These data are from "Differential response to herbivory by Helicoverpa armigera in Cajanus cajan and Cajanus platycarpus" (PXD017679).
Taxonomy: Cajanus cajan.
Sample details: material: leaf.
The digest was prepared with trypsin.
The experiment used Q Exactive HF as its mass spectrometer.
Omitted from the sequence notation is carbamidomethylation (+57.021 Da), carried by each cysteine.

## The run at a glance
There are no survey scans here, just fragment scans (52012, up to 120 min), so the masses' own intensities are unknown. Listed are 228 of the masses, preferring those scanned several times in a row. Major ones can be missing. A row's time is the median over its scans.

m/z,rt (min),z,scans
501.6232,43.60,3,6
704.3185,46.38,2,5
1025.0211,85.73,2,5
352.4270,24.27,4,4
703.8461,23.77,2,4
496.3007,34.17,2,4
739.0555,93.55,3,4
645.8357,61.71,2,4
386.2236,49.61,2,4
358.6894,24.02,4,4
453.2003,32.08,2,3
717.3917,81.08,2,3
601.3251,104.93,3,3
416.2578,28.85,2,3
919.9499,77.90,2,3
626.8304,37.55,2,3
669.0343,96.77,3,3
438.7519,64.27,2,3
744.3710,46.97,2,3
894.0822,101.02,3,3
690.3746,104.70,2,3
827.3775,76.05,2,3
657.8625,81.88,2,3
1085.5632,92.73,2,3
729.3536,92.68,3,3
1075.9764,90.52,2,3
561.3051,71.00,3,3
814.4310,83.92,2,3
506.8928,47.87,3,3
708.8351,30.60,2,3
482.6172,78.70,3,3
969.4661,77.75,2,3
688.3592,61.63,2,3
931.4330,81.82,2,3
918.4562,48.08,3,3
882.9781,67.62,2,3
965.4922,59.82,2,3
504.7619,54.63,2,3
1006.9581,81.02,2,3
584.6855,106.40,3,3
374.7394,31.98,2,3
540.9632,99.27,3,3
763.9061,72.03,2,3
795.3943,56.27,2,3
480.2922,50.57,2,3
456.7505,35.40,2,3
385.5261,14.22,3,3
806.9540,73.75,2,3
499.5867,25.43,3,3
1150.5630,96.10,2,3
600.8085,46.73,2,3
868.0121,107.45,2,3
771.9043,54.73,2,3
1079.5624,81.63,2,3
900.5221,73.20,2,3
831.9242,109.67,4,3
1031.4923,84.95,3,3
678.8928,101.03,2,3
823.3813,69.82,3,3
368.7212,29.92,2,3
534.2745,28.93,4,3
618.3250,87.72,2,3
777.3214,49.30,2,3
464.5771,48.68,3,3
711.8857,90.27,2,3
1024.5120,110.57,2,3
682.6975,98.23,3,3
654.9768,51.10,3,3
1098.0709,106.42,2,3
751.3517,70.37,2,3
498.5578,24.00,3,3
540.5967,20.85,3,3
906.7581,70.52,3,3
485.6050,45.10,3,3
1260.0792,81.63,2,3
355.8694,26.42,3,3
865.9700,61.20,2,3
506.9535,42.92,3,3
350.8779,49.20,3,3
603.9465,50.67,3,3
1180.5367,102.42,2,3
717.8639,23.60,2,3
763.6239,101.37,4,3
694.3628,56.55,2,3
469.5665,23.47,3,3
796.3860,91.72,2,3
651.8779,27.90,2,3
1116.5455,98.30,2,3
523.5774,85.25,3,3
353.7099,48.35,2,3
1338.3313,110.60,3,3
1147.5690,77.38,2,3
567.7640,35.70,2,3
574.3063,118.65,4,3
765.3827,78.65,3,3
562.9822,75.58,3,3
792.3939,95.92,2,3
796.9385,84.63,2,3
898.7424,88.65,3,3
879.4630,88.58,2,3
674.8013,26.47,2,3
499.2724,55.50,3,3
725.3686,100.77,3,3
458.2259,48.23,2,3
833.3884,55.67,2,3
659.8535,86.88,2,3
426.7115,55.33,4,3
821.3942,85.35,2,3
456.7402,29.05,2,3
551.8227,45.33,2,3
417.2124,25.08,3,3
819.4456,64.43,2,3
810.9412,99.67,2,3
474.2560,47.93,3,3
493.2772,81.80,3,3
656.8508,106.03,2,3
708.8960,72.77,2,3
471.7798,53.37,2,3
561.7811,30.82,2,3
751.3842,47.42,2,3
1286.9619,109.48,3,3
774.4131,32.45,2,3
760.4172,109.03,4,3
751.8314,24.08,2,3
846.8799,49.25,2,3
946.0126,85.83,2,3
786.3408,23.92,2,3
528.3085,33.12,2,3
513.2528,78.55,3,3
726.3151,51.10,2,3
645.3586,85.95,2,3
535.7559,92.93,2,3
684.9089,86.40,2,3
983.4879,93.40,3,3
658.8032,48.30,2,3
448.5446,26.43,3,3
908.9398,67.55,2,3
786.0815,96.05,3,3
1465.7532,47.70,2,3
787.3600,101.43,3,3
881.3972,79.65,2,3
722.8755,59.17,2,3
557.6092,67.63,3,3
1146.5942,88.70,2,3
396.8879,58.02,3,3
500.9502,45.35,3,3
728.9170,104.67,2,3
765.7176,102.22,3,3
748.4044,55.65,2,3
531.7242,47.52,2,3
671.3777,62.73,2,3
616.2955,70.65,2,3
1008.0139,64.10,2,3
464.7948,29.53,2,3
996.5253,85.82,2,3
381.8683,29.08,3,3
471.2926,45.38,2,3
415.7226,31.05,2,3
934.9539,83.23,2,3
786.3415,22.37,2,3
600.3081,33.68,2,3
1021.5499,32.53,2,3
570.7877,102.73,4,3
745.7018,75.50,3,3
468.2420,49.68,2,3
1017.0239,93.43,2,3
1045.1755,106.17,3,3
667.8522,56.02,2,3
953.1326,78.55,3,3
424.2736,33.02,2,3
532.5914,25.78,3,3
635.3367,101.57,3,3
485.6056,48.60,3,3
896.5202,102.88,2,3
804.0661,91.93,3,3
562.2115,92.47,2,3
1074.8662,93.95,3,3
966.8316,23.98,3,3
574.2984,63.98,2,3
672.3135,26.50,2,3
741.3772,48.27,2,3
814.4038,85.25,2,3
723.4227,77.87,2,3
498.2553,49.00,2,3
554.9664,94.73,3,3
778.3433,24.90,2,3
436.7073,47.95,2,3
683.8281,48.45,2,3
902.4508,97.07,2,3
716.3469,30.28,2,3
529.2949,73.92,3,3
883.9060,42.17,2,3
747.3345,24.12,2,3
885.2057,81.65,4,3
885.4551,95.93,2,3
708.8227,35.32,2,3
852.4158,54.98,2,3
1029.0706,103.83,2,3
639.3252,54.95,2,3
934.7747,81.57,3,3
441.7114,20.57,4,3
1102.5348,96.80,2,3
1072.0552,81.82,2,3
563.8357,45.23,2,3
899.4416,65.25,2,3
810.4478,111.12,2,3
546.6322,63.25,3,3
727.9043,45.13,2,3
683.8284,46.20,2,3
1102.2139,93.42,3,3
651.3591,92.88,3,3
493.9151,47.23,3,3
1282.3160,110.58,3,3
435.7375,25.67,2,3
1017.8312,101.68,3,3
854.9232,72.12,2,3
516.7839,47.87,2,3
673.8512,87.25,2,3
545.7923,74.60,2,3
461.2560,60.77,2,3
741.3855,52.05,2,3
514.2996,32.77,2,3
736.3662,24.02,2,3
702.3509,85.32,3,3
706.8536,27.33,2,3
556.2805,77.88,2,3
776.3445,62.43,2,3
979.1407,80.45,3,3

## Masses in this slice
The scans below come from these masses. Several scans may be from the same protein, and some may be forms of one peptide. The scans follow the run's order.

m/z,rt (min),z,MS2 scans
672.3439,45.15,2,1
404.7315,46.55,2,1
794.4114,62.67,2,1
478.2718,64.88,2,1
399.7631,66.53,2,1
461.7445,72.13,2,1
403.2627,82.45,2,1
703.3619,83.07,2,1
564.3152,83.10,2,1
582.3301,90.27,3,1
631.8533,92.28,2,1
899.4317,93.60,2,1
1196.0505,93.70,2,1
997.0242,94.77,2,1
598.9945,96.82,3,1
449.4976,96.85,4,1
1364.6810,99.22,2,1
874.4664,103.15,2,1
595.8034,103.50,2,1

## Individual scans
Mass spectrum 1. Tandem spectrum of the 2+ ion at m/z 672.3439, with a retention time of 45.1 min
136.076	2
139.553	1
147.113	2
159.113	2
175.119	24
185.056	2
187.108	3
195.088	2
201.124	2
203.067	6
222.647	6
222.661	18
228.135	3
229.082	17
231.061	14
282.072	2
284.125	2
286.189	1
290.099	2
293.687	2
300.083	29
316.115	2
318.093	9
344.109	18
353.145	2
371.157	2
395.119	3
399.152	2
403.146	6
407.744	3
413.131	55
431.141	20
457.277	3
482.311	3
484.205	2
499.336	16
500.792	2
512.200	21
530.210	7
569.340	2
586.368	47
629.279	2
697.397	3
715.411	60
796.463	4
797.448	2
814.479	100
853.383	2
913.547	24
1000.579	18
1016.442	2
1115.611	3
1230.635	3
Proposed peptide: [Acetyl]-ADDSVVESPVKR
Probability: 0.99
Source protein: spermidine synthase (KK1_001084, A0A151SJ65)
Explained peaks: 175.12 -> y1, 499.34 -> y4, 586.37 -> y5, 715.41 -> y6, 814.48 -> y7, 407.74 -> y7++, 913.55 -> y8, 457.28 -> y8++, 1000.58 -> y9, 500.79 -> y9++, 1115.61 -> y10, 1230.64 -> y11, 229.08 -> b2, 344.11 -> b3, 431.14 -> b4, 530.21 -> b5, 629.28 -> b6, 286.19 -> y2-NH3, 482.31 -> y4-NH3, 569.34 -> y5-NH3, 697.40 -> y6-H2O, 796.46 -> y7-H2O, 797.45 -> y7-NH3, 413.13 -> b4-H2O, 512.20 -> b5-H2O, 316.12 -> a3, 403.15 -> a4, 159.11 -> SV-CO internal, 185.06 -> DS-H2O internal, 187.11 -> SV internal, 203.07 -> DS internal, 231.06 -> DD internal, 300.08 -> DDS-H2O internal, 318.09 -> DDS internal

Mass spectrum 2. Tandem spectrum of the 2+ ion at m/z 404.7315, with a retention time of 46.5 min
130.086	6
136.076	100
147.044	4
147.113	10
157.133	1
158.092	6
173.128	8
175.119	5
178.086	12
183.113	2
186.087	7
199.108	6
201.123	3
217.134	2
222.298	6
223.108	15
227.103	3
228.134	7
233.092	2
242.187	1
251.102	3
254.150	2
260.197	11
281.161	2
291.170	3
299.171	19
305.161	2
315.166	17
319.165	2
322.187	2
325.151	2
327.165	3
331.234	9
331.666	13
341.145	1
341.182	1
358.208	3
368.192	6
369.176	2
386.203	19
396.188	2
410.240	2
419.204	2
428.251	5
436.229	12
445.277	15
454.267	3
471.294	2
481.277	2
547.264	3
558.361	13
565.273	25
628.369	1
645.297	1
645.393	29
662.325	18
Proposed peptide: YSINALK
Probability: 0.99
Source protein: Carboxypeptidase (KK1_041365, A0A151R4T4)
Explained peaks: 147.11 -> y1, 260.20 -> y2, 331.23 -> y3, 445.28 -> y4, 558.36 -> y5, 645.39 -> y6, 251.10 -> b2, 130.09 -> y1-NH3, 242.19 -> y2-H2O, 428.25 -> y4-NH3, 628.37 -> y6-NH3, 233.09 -> b2-H2O, 223.11 -> a2, 158.09 -> NA-CO internal, 173.13 -> SI-CO internal, 183.11 -> SI-H2O internal, 186.09 -> NA internal, 201.12 -> SI internal, 228.13 -> IN internal, 299.17 -> INA internal, 315.17 -> SIN internal, 386.20 -> SINA internal, 136.08 -> immonium Y

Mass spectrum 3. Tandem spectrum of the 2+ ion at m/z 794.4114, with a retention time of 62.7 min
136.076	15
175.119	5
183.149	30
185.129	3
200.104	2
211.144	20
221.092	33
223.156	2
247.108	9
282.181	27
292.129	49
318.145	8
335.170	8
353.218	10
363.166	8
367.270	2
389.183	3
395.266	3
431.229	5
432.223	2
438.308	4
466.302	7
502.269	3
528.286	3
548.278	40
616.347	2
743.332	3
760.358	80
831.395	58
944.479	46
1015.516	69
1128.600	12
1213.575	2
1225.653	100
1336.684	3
Proposed peptide: YGAAPIALAPDASTNR
Probability: 0.99
Source protein: starch synthase (KK1_012685, A0A151TH94)
Explained peaks: 175.12 -> y1, 548.28 -> y5, 760.36 -> y7, 831.40 -> y8, 944.48 -> y9, 1015.52 -> y10, 1128.60 -> y11, 1225.65 -> y12, 221.09 -> b2, 292.13 -> b3, 363.17 -> b4, 743.33 -> y7-NH3, 335.17 -> a4, 183.15 -> PI-CO internal, 185.13 -> IA internal, 200.10 -> GAA internal, 211.14 -> PI internal, 282.18 -> API internal, 353.22 -> AAPI internal, 395.27 -> PIAL internal, 466.30 -> PIALA internal, 136.08 -> immonium Y

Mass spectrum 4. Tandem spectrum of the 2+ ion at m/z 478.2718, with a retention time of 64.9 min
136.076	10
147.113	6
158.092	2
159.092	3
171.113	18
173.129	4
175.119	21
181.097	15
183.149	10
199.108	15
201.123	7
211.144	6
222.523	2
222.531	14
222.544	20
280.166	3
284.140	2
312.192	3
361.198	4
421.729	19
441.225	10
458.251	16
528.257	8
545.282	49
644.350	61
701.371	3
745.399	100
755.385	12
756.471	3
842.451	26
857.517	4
Proposed peptide: LPTVSPWR
Probability: 0.99
Source protein: Carboxypeptidase (KK1_041365, A0A151R4T4)
Explained peaks: 175.12 -> y1, 361.20 -> y2, 458.25 -> y3, 545.28 -> y4, 644.35 -> y5, 745.40 -> y6, 842.45 -> y7, 421.73 -> y7++, 211.14 -> b2, 312.19 -> b3, 158.09 -> y1-NH3, 441.23 -> y3-NH3, 528.26 -> y4-NH3, 183.15 -> a2, 171.11 -> PT-CO internal, 173.13 -> TV-CO internal, 181.10 -> PT-H2O internal, 199.11 -> PT internal, 201.12 -> TV internal, 284.14 -> PW internal, 159.09 -> immonium W

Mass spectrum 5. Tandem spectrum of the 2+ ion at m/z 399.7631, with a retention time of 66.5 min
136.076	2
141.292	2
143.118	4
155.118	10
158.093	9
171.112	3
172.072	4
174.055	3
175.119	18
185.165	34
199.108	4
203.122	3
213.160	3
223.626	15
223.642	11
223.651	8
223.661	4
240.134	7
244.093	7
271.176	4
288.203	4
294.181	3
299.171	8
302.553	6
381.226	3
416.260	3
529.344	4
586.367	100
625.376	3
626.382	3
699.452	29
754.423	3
Proposed peptide: VLGLQLR
Probability: 0.99
Source protein: Inactive receptor kinase At1g27190 family (KK1_032231, A0A151RUF7)
Explained peaks: 175.12 -> y1, 288.20 -> y2, 416.26 -> y3, 529.34 -> y4, 586.37 -> y5, 699.45 -> y6, 213.16 -> b2, 158.09 -> y1-NH3, 271.18 -> y2-NH3, 185.17 -> a2, 143.12 -> LG-CO internal, 171.11 -> LG internal, 299.17 -> GLQ internal

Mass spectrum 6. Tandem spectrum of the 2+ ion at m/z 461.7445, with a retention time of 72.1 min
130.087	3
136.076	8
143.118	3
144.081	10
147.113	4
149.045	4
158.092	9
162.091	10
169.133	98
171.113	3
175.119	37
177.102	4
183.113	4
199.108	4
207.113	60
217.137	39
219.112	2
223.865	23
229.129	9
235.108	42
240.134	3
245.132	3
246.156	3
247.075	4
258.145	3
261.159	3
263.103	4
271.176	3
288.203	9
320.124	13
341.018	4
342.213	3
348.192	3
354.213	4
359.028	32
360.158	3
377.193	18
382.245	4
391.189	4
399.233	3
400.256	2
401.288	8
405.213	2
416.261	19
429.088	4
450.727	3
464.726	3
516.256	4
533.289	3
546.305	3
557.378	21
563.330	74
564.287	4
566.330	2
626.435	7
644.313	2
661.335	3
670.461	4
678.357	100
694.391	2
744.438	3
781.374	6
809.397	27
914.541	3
Proposed peptide: LMDFGLAR
Probability: 0.99
Source protein: Inactive receptor kinase At1g27190 family (KK1_032231, A0A151RUF7)
Explained peaks: 175.12 -> y1, 246.16 -> y2, 416.26 -> y4, 563.33 -> y5, 678.36 -> y6, 809.40 -> y7, 245.13 -> b2, 360.16 -> b3, 158.09 -> y1-NH3, 229.13 -> y2-NH3, 342.21 -> y3-NH3, 399.23 -> y4-NH3, 546.31 -> y5-NH3, 661.34 -> y6-NH3, 217.14 -> a2, 143.12 -> GL-CO internal, 171.11 -> GL internal, 235.11 -> DF-CO internal, 247.08 -> MD internal, 263.10 -> DF internal, 320.12 -> DFG internal

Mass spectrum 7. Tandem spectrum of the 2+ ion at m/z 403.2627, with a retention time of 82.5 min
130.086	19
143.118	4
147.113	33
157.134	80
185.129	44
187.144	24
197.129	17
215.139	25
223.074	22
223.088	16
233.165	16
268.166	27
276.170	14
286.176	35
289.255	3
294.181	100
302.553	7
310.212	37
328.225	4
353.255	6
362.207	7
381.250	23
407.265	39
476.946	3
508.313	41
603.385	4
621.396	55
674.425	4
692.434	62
Proposed peptide: LALTLFK
Probability: 0.99
Source protein: Carboxypeptidase (KK1_041365, A0A151R4T4)
Explained peaks: 147.11 -> y1, 294.18 -> y2, 407.27 -> y3, 508.31 -> y4, 621.40 -> y5, 692.43 -> y6, 185.13 -> b2, 130.09 -> y1-NH3, 276.17 -> y2-H2O, 603.39 -> y5-H2O, 674.43 -> y6-H2O, 381.25 -> b4-H2O, 157.13 -> a2, 187.14 -> LT-CO internal, 197.13 -> LT-H2O internal, 215.14 -> LT internal, 268.17 -> ALT-H2O internal, 286.18 -> ALT internal, 310.21 -> LTL-H2O internal, 328.23 -> LTL internal, 362.21 -> TLF internal

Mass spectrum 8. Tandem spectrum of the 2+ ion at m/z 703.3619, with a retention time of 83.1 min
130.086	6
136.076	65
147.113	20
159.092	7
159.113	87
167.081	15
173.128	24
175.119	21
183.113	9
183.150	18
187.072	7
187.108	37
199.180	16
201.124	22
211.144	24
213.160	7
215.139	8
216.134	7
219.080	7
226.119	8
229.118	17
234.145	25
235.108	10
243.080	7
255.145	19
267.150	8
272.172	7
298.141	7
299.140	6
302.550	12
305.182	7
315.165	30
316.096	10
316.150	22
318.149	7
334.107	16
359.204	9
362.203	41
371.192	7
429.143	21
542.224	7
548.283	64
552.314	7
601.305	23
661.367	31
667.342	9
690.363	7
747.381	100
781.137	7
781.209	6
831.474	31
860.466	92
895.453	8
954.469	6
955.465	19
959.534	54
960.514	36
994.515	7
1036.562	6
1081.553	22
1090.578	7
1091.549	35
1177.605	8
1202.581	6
Proposed peptide: IDSMVLGSMISPR
Probability: 0.99
Source protein: starch synthase (KK1_012685, A0A151TH94)
Explained peaks: 175.12 -> y1, 272.17 -> y2, 359.20 -> y3, 690.36 -> y6, 747.38 -> y7, 860.47 -> y8, 959.53 -> y9, 1090.58 -> y10, 1177.61 -> y11, 229.12 -> b2, 316.15 -> b3, 255.15 -> y2-NH3, 298.14 -> b3-H2O, 201.12 -> a2, 316.10 -> DSM-H2O internal, 318.15 -> SMV internal, 334.11 -> DSM internal

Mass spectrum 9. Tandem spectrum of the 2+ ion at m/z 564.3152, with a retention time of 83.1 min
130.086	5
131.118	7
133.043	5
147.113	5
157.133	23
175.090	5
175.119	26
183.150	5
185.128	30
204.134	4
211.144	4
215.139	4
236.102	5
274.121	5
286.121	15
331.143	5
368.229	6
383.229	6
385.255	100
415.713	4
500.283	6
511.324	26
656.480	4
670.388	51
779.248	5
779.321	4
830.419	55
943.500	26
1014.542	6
Proposed peptide: LALCGLDPLR
Probability: 0.99
Source protein: starch synthase (KK1_012685, A0A151TH94)
Explained peaks: 175.12 -> y1, 385.26 -> y3, 500.28 -> y4, 670.39 -> y6, 830.42 -> y7, 415.71 -> y7++, 943.50 -> y8, 1014.54 -> y9, 185.13 -> b2, 368.23 -> y3-NH3, 157.13 -> a2, 183.15 -> PL-CO internal, 211.14 -> PL internal, 274.12 -> LC internal, 331.14 -> LCG internal, 133.04 -> immonium C(cam)

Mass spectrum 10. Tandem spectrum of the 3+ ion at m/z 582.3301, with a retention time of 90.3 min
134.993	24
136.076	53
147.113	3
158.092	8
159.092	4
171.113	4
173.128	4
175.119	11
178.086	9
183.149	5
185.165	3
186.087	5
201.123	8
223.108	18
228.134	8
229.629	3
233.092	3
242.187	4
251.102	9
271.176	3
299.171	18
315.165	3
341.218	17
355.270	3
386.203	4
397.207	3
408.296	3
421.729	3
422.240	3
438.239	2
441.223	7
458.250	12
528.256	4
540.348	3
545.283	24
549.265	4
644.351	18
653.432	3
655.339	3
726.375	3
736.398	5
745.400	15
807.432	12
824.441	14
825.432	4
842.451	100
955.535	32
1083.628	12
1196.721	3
Compared with scan 4, this peptide measures about 789.44 Da heavier. The peaks in common include that scan's y1, y3, y4, y5, y6, y7 and y7++.
Proposed peptide: YSINALKLPTVSPWR
Probability: 0.99
Source protein: Carboxypeptidase (KK1_041365, A0A151R4T4)
Explained peaks: 175.12 -> y1, 458.25 -> y3, 229.63 -> y3++, 545.28 -> y4, 644.35 -> y5, 745.40 -> y6, 842.45 -> y7, 421.73 -> y7++, 955.54 -> y8, 1083.63 -> y9, 1196.72 -> y10, 251.10 -> b2, 549.27 -> b5, 158.09 -> y1-NH3, 441.22 -> y3-NH3, 528.26 -> y4-NH3, 824.44 -> y7-H2O, 825.43 -> y7-NH3, 233.09 -> b2-H2O, 223.11 -> a2, 173.13 -> SI-CO internal, 186.09 -> NA internal, 201.12 -> SI internal, 228.13 -> IN internal, 242.19 -> LK internal, 299.17 -> INA internal, 315.17 -> SIN internal, 355.27 -> LKL internal, 386.20 -> SINA internal, 136.08 -> immonium Y, 159.09 -> immonium W

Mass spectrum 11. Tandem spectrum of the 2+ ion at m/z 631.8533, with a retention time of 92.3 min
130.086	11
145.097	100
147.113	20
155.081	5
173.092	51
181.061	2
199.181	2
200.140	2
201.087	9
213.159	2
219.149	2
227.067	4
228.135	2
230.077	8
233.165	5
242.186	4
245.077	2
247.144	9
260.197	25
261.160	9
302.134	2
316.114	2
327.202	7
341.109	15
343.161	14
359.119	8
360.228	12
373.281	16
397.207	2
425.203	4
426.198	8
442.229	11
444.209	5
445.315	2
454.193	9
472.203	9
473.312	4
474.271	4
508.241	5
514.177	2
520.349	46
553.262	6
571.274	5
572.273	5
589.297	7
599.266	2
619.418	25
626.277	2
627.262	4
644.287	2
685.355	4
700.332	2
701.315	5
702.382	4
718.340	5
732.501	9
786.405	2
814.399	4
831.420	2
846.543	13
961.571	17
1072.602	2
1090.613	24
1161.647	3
Proposed peptide: TAEDNLVFLLK
Probability: 0.99
Source protein: Carboxypeptidase (KK1_041365, A0A151R4T4)
Explained peaks: 147.11 -> y1, 260.20 -> y2, 373.28 -> y3, 520.35 -> y4, 619.42 -> y5, 732.50 -> y6, 846.54 -> y7, 961.57 -> y8, 1090.61 -> y9, 1161.65 -> y10, 173.09 -> b2, 302.13 -> b3, 644.29 -> b6, 130.09 -> y1-NH3, 242.19 -> y2-H2O, 1072.60 -> y9-H2O, 155.08 -> b2-H2O, 514.18 -> b5-NH3, 626.28 -> b6-H2O, 627.26 -> b6-NH3, 145.10 -> a2, 200.14 -> NL-CO internal, 201.09 -> AE internal, 213.16 -> LV internal, 219.15 -> VF-CO internal, 227.07 -> ED-H2O internal, 228.14 -> NL internal, 230.08 -> DN internal, 233.17 -> FL-CO internal, 245.08 -> ED internal, 247.14 -> VF internal, 261.16 -> FL internal, 316.11 -> AED internal, 327.20 -> NLV internal, 341.11 -> EDN-H2O internal, 343.16 -> DNL internal, 359.12 -> EDN internal, 360.23 -> LVF internal, 442.23 -> DNLV internal, 472.20 -> EDNL internal, 473.31 -> LVFL internal, 474.27 -> NLVF internal

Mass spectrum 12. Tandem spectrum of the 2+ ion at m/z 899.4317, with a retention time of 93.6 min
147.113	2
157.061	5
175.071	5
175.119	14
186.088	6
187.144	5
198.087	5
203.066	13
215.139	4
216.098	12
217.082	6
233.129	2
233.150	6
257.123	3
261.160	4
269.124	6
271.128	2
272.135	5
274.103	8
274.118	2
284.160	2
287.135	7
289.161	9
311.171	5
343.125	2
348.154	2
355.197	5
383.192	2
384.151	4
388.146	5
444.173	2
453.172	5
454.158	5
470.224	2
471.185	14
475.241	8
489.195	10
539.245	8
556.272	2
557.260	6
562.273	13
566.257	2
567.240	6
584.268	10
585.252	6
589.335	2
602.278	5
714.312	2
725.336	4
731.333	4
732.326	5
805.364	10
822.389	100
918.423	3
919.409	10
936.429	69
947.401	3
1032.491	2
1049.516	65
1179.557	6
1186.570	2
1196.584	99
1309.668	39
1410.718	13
Proposed peptide: SDANTLFLNPYSWNR
Probability: 0.99
Source protein: Carboxypeptidase (KK1_041365, A0A151R4T4)
Explained peaks: 175.12 -> y1, 289.16 -> y2, 475.24 -> y3, 562.27 -> y4, 725.34 -> y5, 822.39 -> y6, 936.43 -> y7, 1049.52 -> y8, 1196.58 -> y9, 1309.67 -> y10, 1410.72 -> y11, 203.07 -> b2, 274.10 -> b3, 388.15 -> b4, 489.20 -> b5, 602.28 -> b6, 272.14 -> y2-NH3, 805.36 -> y6-NH3, 918.42 -> y7-H2O, 919.41 -> y7-NH3, 1032.49 -> y8-NH3, 1179.56 -> y9-NH3, 471.19 -> b5-H2O, 584.27 -> b6-H2O, 585.25 -> b6-NH3, 731.33 -> b7-H2O, 732.33 -> b7-NH3, 175.07 -> a2, 186.09 -> AN internal, 187.14 -> TL-CO internal, 198.09 -> NT-H2O internal, 215.14 -> TL internal, 216.10 -> NT internal, 261.16 -> LF internal, 269.12 -> ANT-H2O internal, 274.12 -> SW internal, 287.14 -> ANT internal, 348.15 -> PYS internal

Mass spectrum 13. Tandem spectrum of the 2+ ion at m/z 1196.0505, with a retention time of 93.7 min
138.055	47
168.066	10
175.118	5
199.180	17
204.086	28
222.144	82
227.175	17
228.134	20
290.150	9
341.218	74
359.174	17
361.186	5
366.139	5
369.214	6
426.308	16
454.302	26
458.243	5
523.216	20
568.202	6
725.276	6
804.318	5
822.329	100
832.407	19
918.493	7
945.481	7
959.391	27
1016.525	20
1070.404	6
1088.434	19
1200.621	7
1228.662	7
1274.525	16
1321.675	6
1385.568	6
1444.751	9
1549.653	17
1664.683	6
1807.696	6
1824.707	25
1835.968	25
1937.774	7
Proposed peptide: LLNLLCDFQSVEHPSDSCEK
Probability: 0.99
Source protein: Carboxypeptidase (KK1_041365, A0A151R4T4)
Explained peaks: 523.22 -> y4, 725.28 -> y6, 822.33 -> y7, 959.39 -> y8, 1088.43 -> y9, 1274.53 -> y11, 1549.65 -> y13, 1664.68 -> y14, 1824.71 -> y15, 227.18 -> b2, 341.22 -> b3, 454.30 -> b4, 804.32 -> y7-H2O, 1385.57 -> y12-NH3, 1807.70 -> y15-NH3, 199.18 -> a2, 426.31 -> a4, 228.13 -> LN internal

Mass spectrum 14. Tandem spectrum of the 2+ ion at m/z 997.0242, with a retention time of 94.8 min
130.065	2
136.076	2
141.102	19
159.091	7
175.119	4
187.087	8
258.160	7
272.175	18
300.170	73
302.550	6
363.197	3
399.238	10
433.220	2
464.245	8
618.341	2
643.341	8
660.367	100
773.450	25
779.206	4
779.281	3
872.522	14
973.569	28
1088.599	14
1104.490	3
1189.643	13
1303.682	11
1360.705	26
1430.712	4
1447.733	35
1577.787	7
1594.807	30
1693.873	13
Proposed peptide: IWVFSGNTDTVIPVTSTR
Probability: 0.99
Source protein: Carboxypeptidase (KK1_041365, A0A151R4T4)
Explained peaks: 175.12 -> y1, 363.20 -> y3, 464.25 -> y4, 660.37 -> y6, 773.45 -> y7, 872.52 -> y8, 973.57 -> y9, 1088.60 -> y10, 1189.64 -> y11, 1303.68 -> y12, 1360.71 -> y13, 1447.73 -> y14, 1594.81 -> y15, 1693.87 -> y16, 300.17 -> b2, 399.24 -> b3, 643.34 -> y6-NH3, 1577.79 -> y15-NH3, 1104.49 -> b10-NH3, 272.18 -> a2, 433.22 -> WVF internal, 159.09 -> immonium W

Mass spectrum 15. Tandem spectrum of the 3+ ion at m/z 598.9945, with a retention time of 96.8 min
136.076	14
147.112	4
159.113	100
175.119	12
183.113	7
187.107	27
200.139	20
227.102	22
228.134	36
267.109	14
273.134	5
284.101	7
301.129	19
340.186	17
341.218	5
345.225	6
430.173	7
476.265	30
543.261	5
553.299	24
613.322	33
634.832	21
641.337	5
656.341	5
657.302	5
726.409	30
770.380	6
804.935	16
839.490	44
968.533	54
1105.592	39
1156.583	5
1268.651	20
Proposed peptide: SVLNIYHELIHMGLR
Probability: 0.99
Source protein: Carboxypeptidase (KK1_041365, A0A151R4T4)
Explained peaks: 175.12 -> y1, 345.23 -> y3, 476.27 -> y4, 613.32 -> y5, 726.41 -> y6, 839.49 -> y7, 968.53 -> y8, 1105.59 -> y9, 553.30 -> y9++, 1268.65 -> y10, 634.83 -> y10++, 804.94 -> y13++, 187.11 -> b2, 159.11 -> a2, 200.14 -> LN-CO internal, 228.13 -> LN internal, 267.11 -> HE internal, 273.13 -> YH-CO internal, 301.13 -> YH internal, 341.22 -> LNI internal, 430.17 -> YHE internal, 136.08 -> immonium Y

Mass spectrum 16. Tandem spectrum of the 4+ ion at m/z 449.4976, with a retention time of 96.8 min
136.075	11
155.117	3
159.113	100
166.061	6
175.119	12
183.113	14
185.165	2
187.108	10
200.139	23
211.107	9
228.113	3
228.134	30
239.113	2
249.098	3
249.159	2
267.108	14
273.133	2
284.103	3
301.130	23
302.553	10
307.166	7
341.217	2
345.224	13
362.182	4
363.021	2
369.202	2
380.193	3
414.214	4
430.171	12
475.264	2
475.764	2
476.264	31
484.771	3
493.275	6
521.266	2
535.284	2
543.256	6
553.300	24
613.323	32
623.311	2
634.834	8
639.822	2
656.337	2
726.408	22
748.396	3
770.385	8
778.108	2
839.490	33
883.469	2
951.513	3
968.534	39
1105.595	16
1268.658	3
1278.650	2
Same neutral mass as scan 15, in a different charge state and at about the same time. The peaks in common include that scan's y5, y6, y7, y8, y9, y9++, y10 and y10++.
Proposed peptide: SVLNIYHELIHMGLR
Probability: 0.99
Source protein: Carboxypeptidase (KK1_041365, A0A151R4T4)
Explained peaks: 175.12 -> y1, 345.22 -> y3, 476.26 -> y4, 613.32 -> y5, 307.17 -> y5++, 726.41 -> y6, 839.49 -> y7, 968.53 -> y8, 484.77 -> y8++, 1105.60 -> y9, 553.30 -> y9++, 369.20 -> y9+++, 1268.66 -> y10, 634.83 -> y10++, 748.40 -> y12++, 187.11 -> b2, 535.28 -> b9++, 951.51 -> y8-NH3, 475.76 -> y8-H2O++, 159.11 -> a2, 200.14 -> LN-CO internal, 228.13 -> LN internal, 239.11 -> HE-CO internal, 249.10 -> HE-H2O internal, 267.11 -> HE internal, 273.13 -> YH-CO internal, 301.13 -> YH internal, 341.22 -> LNI internal, 362.18 -> HEL-H2O internal, 380.19 -> HEL internal, 414.21 -> IYH internal, 430.17 -> YHE internal, 493.28 -> HELI internal, 543.26 -> IYHE internal, 136.08 -> immonium Y

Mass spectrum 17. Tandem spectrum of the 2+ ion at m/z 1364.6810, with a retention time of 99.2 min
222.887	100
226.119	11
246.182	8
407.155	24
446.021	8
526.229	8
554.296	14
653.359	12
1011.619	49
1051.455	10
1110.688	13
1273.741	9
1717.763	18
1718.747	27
Proposed peptide: GSDFFISGESYAGHYVPQLSQVIVK
Probability: 0.60
Source protein: Carboxypeptidase (KK1_041365, A0A151R4T4), if the peptide is right
Explained peaks: 246.18 -> y2, 1011.62 -> y9, 1110.69 -> y10, 1273.74 -> y11, 407.16 -> b4, 1717.76 -> b16, 554.30 -> PQLSQ internal, 653.36 -> PQLSQV internal

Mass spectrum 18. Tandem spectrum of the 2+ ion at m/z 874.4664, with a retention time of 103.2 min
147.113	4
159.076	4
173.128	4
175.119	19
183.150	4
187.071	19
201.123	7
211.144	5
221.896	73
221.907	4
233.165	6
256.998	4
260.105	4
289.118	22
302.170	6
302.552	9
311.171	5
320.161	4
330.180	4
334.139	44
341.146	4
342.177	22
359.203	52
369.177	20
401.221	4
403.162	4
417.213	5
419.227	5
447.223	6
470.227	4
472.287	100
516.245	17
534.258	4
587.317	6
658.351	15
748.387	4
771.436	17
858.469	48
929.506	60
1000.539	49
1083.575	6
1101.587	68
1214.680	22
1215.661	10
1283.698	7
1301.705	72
Proposed peptide: no reliable match

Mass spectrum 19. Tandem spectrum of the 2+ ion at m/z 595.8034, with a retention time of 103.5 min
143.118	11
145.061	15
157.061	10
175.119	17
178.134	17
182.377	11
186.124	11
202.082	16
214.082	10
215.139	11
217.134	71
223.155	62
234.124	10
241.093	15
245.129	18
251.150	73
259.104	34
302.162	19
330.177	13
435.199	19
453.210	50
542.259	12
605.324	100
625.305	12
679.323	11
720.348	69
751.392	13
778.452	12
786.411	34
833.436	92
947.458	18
Proposed peptide: SGGGVLDWLMR
Probability: 0.99
Source protein: Inactive receptor kinase At1g27190 family (KK1_032231, A0A151RUF7)
Explained peaks: 175.12 -> y1, 605.32 -> y4, 720.35 -> y5, 833.44 -> y6, 145.06 -> b2, 202.08 -> b3, 259.10 -> b4, 241.09 -> b4-H2O

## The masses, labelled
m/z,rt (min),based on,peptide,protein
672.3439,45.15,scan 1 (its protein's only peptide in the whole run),[Acetyl]-ADDSVVESPVKR,spermidine synthase (A0A151SJ65) (rests on one peptide)
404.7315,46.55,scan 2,YSINALK,Carboxypeptidase (A0A151R4T4)
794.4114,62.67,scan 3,YGAAPIALAPDASTNR,starch synthase (A0A151TH94)
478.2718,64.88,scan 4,LPTVSPWR,Carboxypeptidase (A0A151R4T4)
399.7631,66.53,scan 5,VLGLQLR,Inactive receptor kinase At1g27190 family (A0A151RUF7)
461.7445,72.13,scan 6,LMDFGLAR,Inactive receptor kinase At1g27190 family (A0A151RUF7)
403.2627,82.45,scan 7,LALTLFK,Carboxypeptidase (A0A151R4T4)
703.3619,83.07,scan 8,IDSMVLGSMISPR,starch synthase (A0A151TH94)
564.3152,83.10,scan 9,LALCGLDPLR,starch synthase (A0A151TH94)
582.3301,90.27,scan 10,YSINALKLPTVSPWR,Carboxypeptidase (A0A151R4T4)
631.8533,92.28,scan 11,TAEDNLVFLLK,Carboxypeptidase (A0A151R4T4)
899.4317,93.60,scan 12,SDANTLFLNPYSWNR,Carboxypeptidase (A0A151R4T4)
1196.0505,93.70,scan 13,LLNLLCDFQSVEHPSDSCEK,Carboxypeptidase (A0A151R4T4)
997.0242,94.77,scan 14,IWVFSGNTDTVIPVTSTR,Carboxypeptidase (A0A151R4T4)
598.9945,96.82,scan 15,SVLNIYHELIHMGLR,Carboxypeptidase (A0A151R4T4)
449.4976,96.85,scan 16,SVLNIYHELIHMGLR,Carboxypeptidase (A0A151R4T4)
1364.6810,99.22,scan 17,GSDFFISGESYAGHYVPQLSQVIVK (uncertain),"Carboxypeptidase (A0A151R4T4), if the peptide is right"
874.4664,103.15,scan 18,no label,-
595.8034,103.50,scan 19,SGGGVLDWLMR,Inactive receptor kinase At1g27190 family (A0A151RUF7)

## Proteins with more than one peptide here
- Scans 2, 4, 7, 10, 11, 12, 13, 14, 15 and 16: 9 peptides of Carboxypeptidase (KK1_041365, A0A151R4T4). These scans cover residues 83-97, 129-139, 221-240, 335-382 and 419-425 of its 442 residues. Scan 17 may belong here too.
- Scans 3, 8 and 9: 3 peptides of starch synthase (KK1_012685, A0A151TH94). These scans cover residues 75-87, 295-304 and 514-529 of its 606 residues.
- Scans 5, 6 and 19: 3 peptides of Inactive receptor kinase At1g27190 family (KK1_032231, A0A151RUF7). These scans cover residues 80-86, 328-338 and 380-387 of its 541 residues.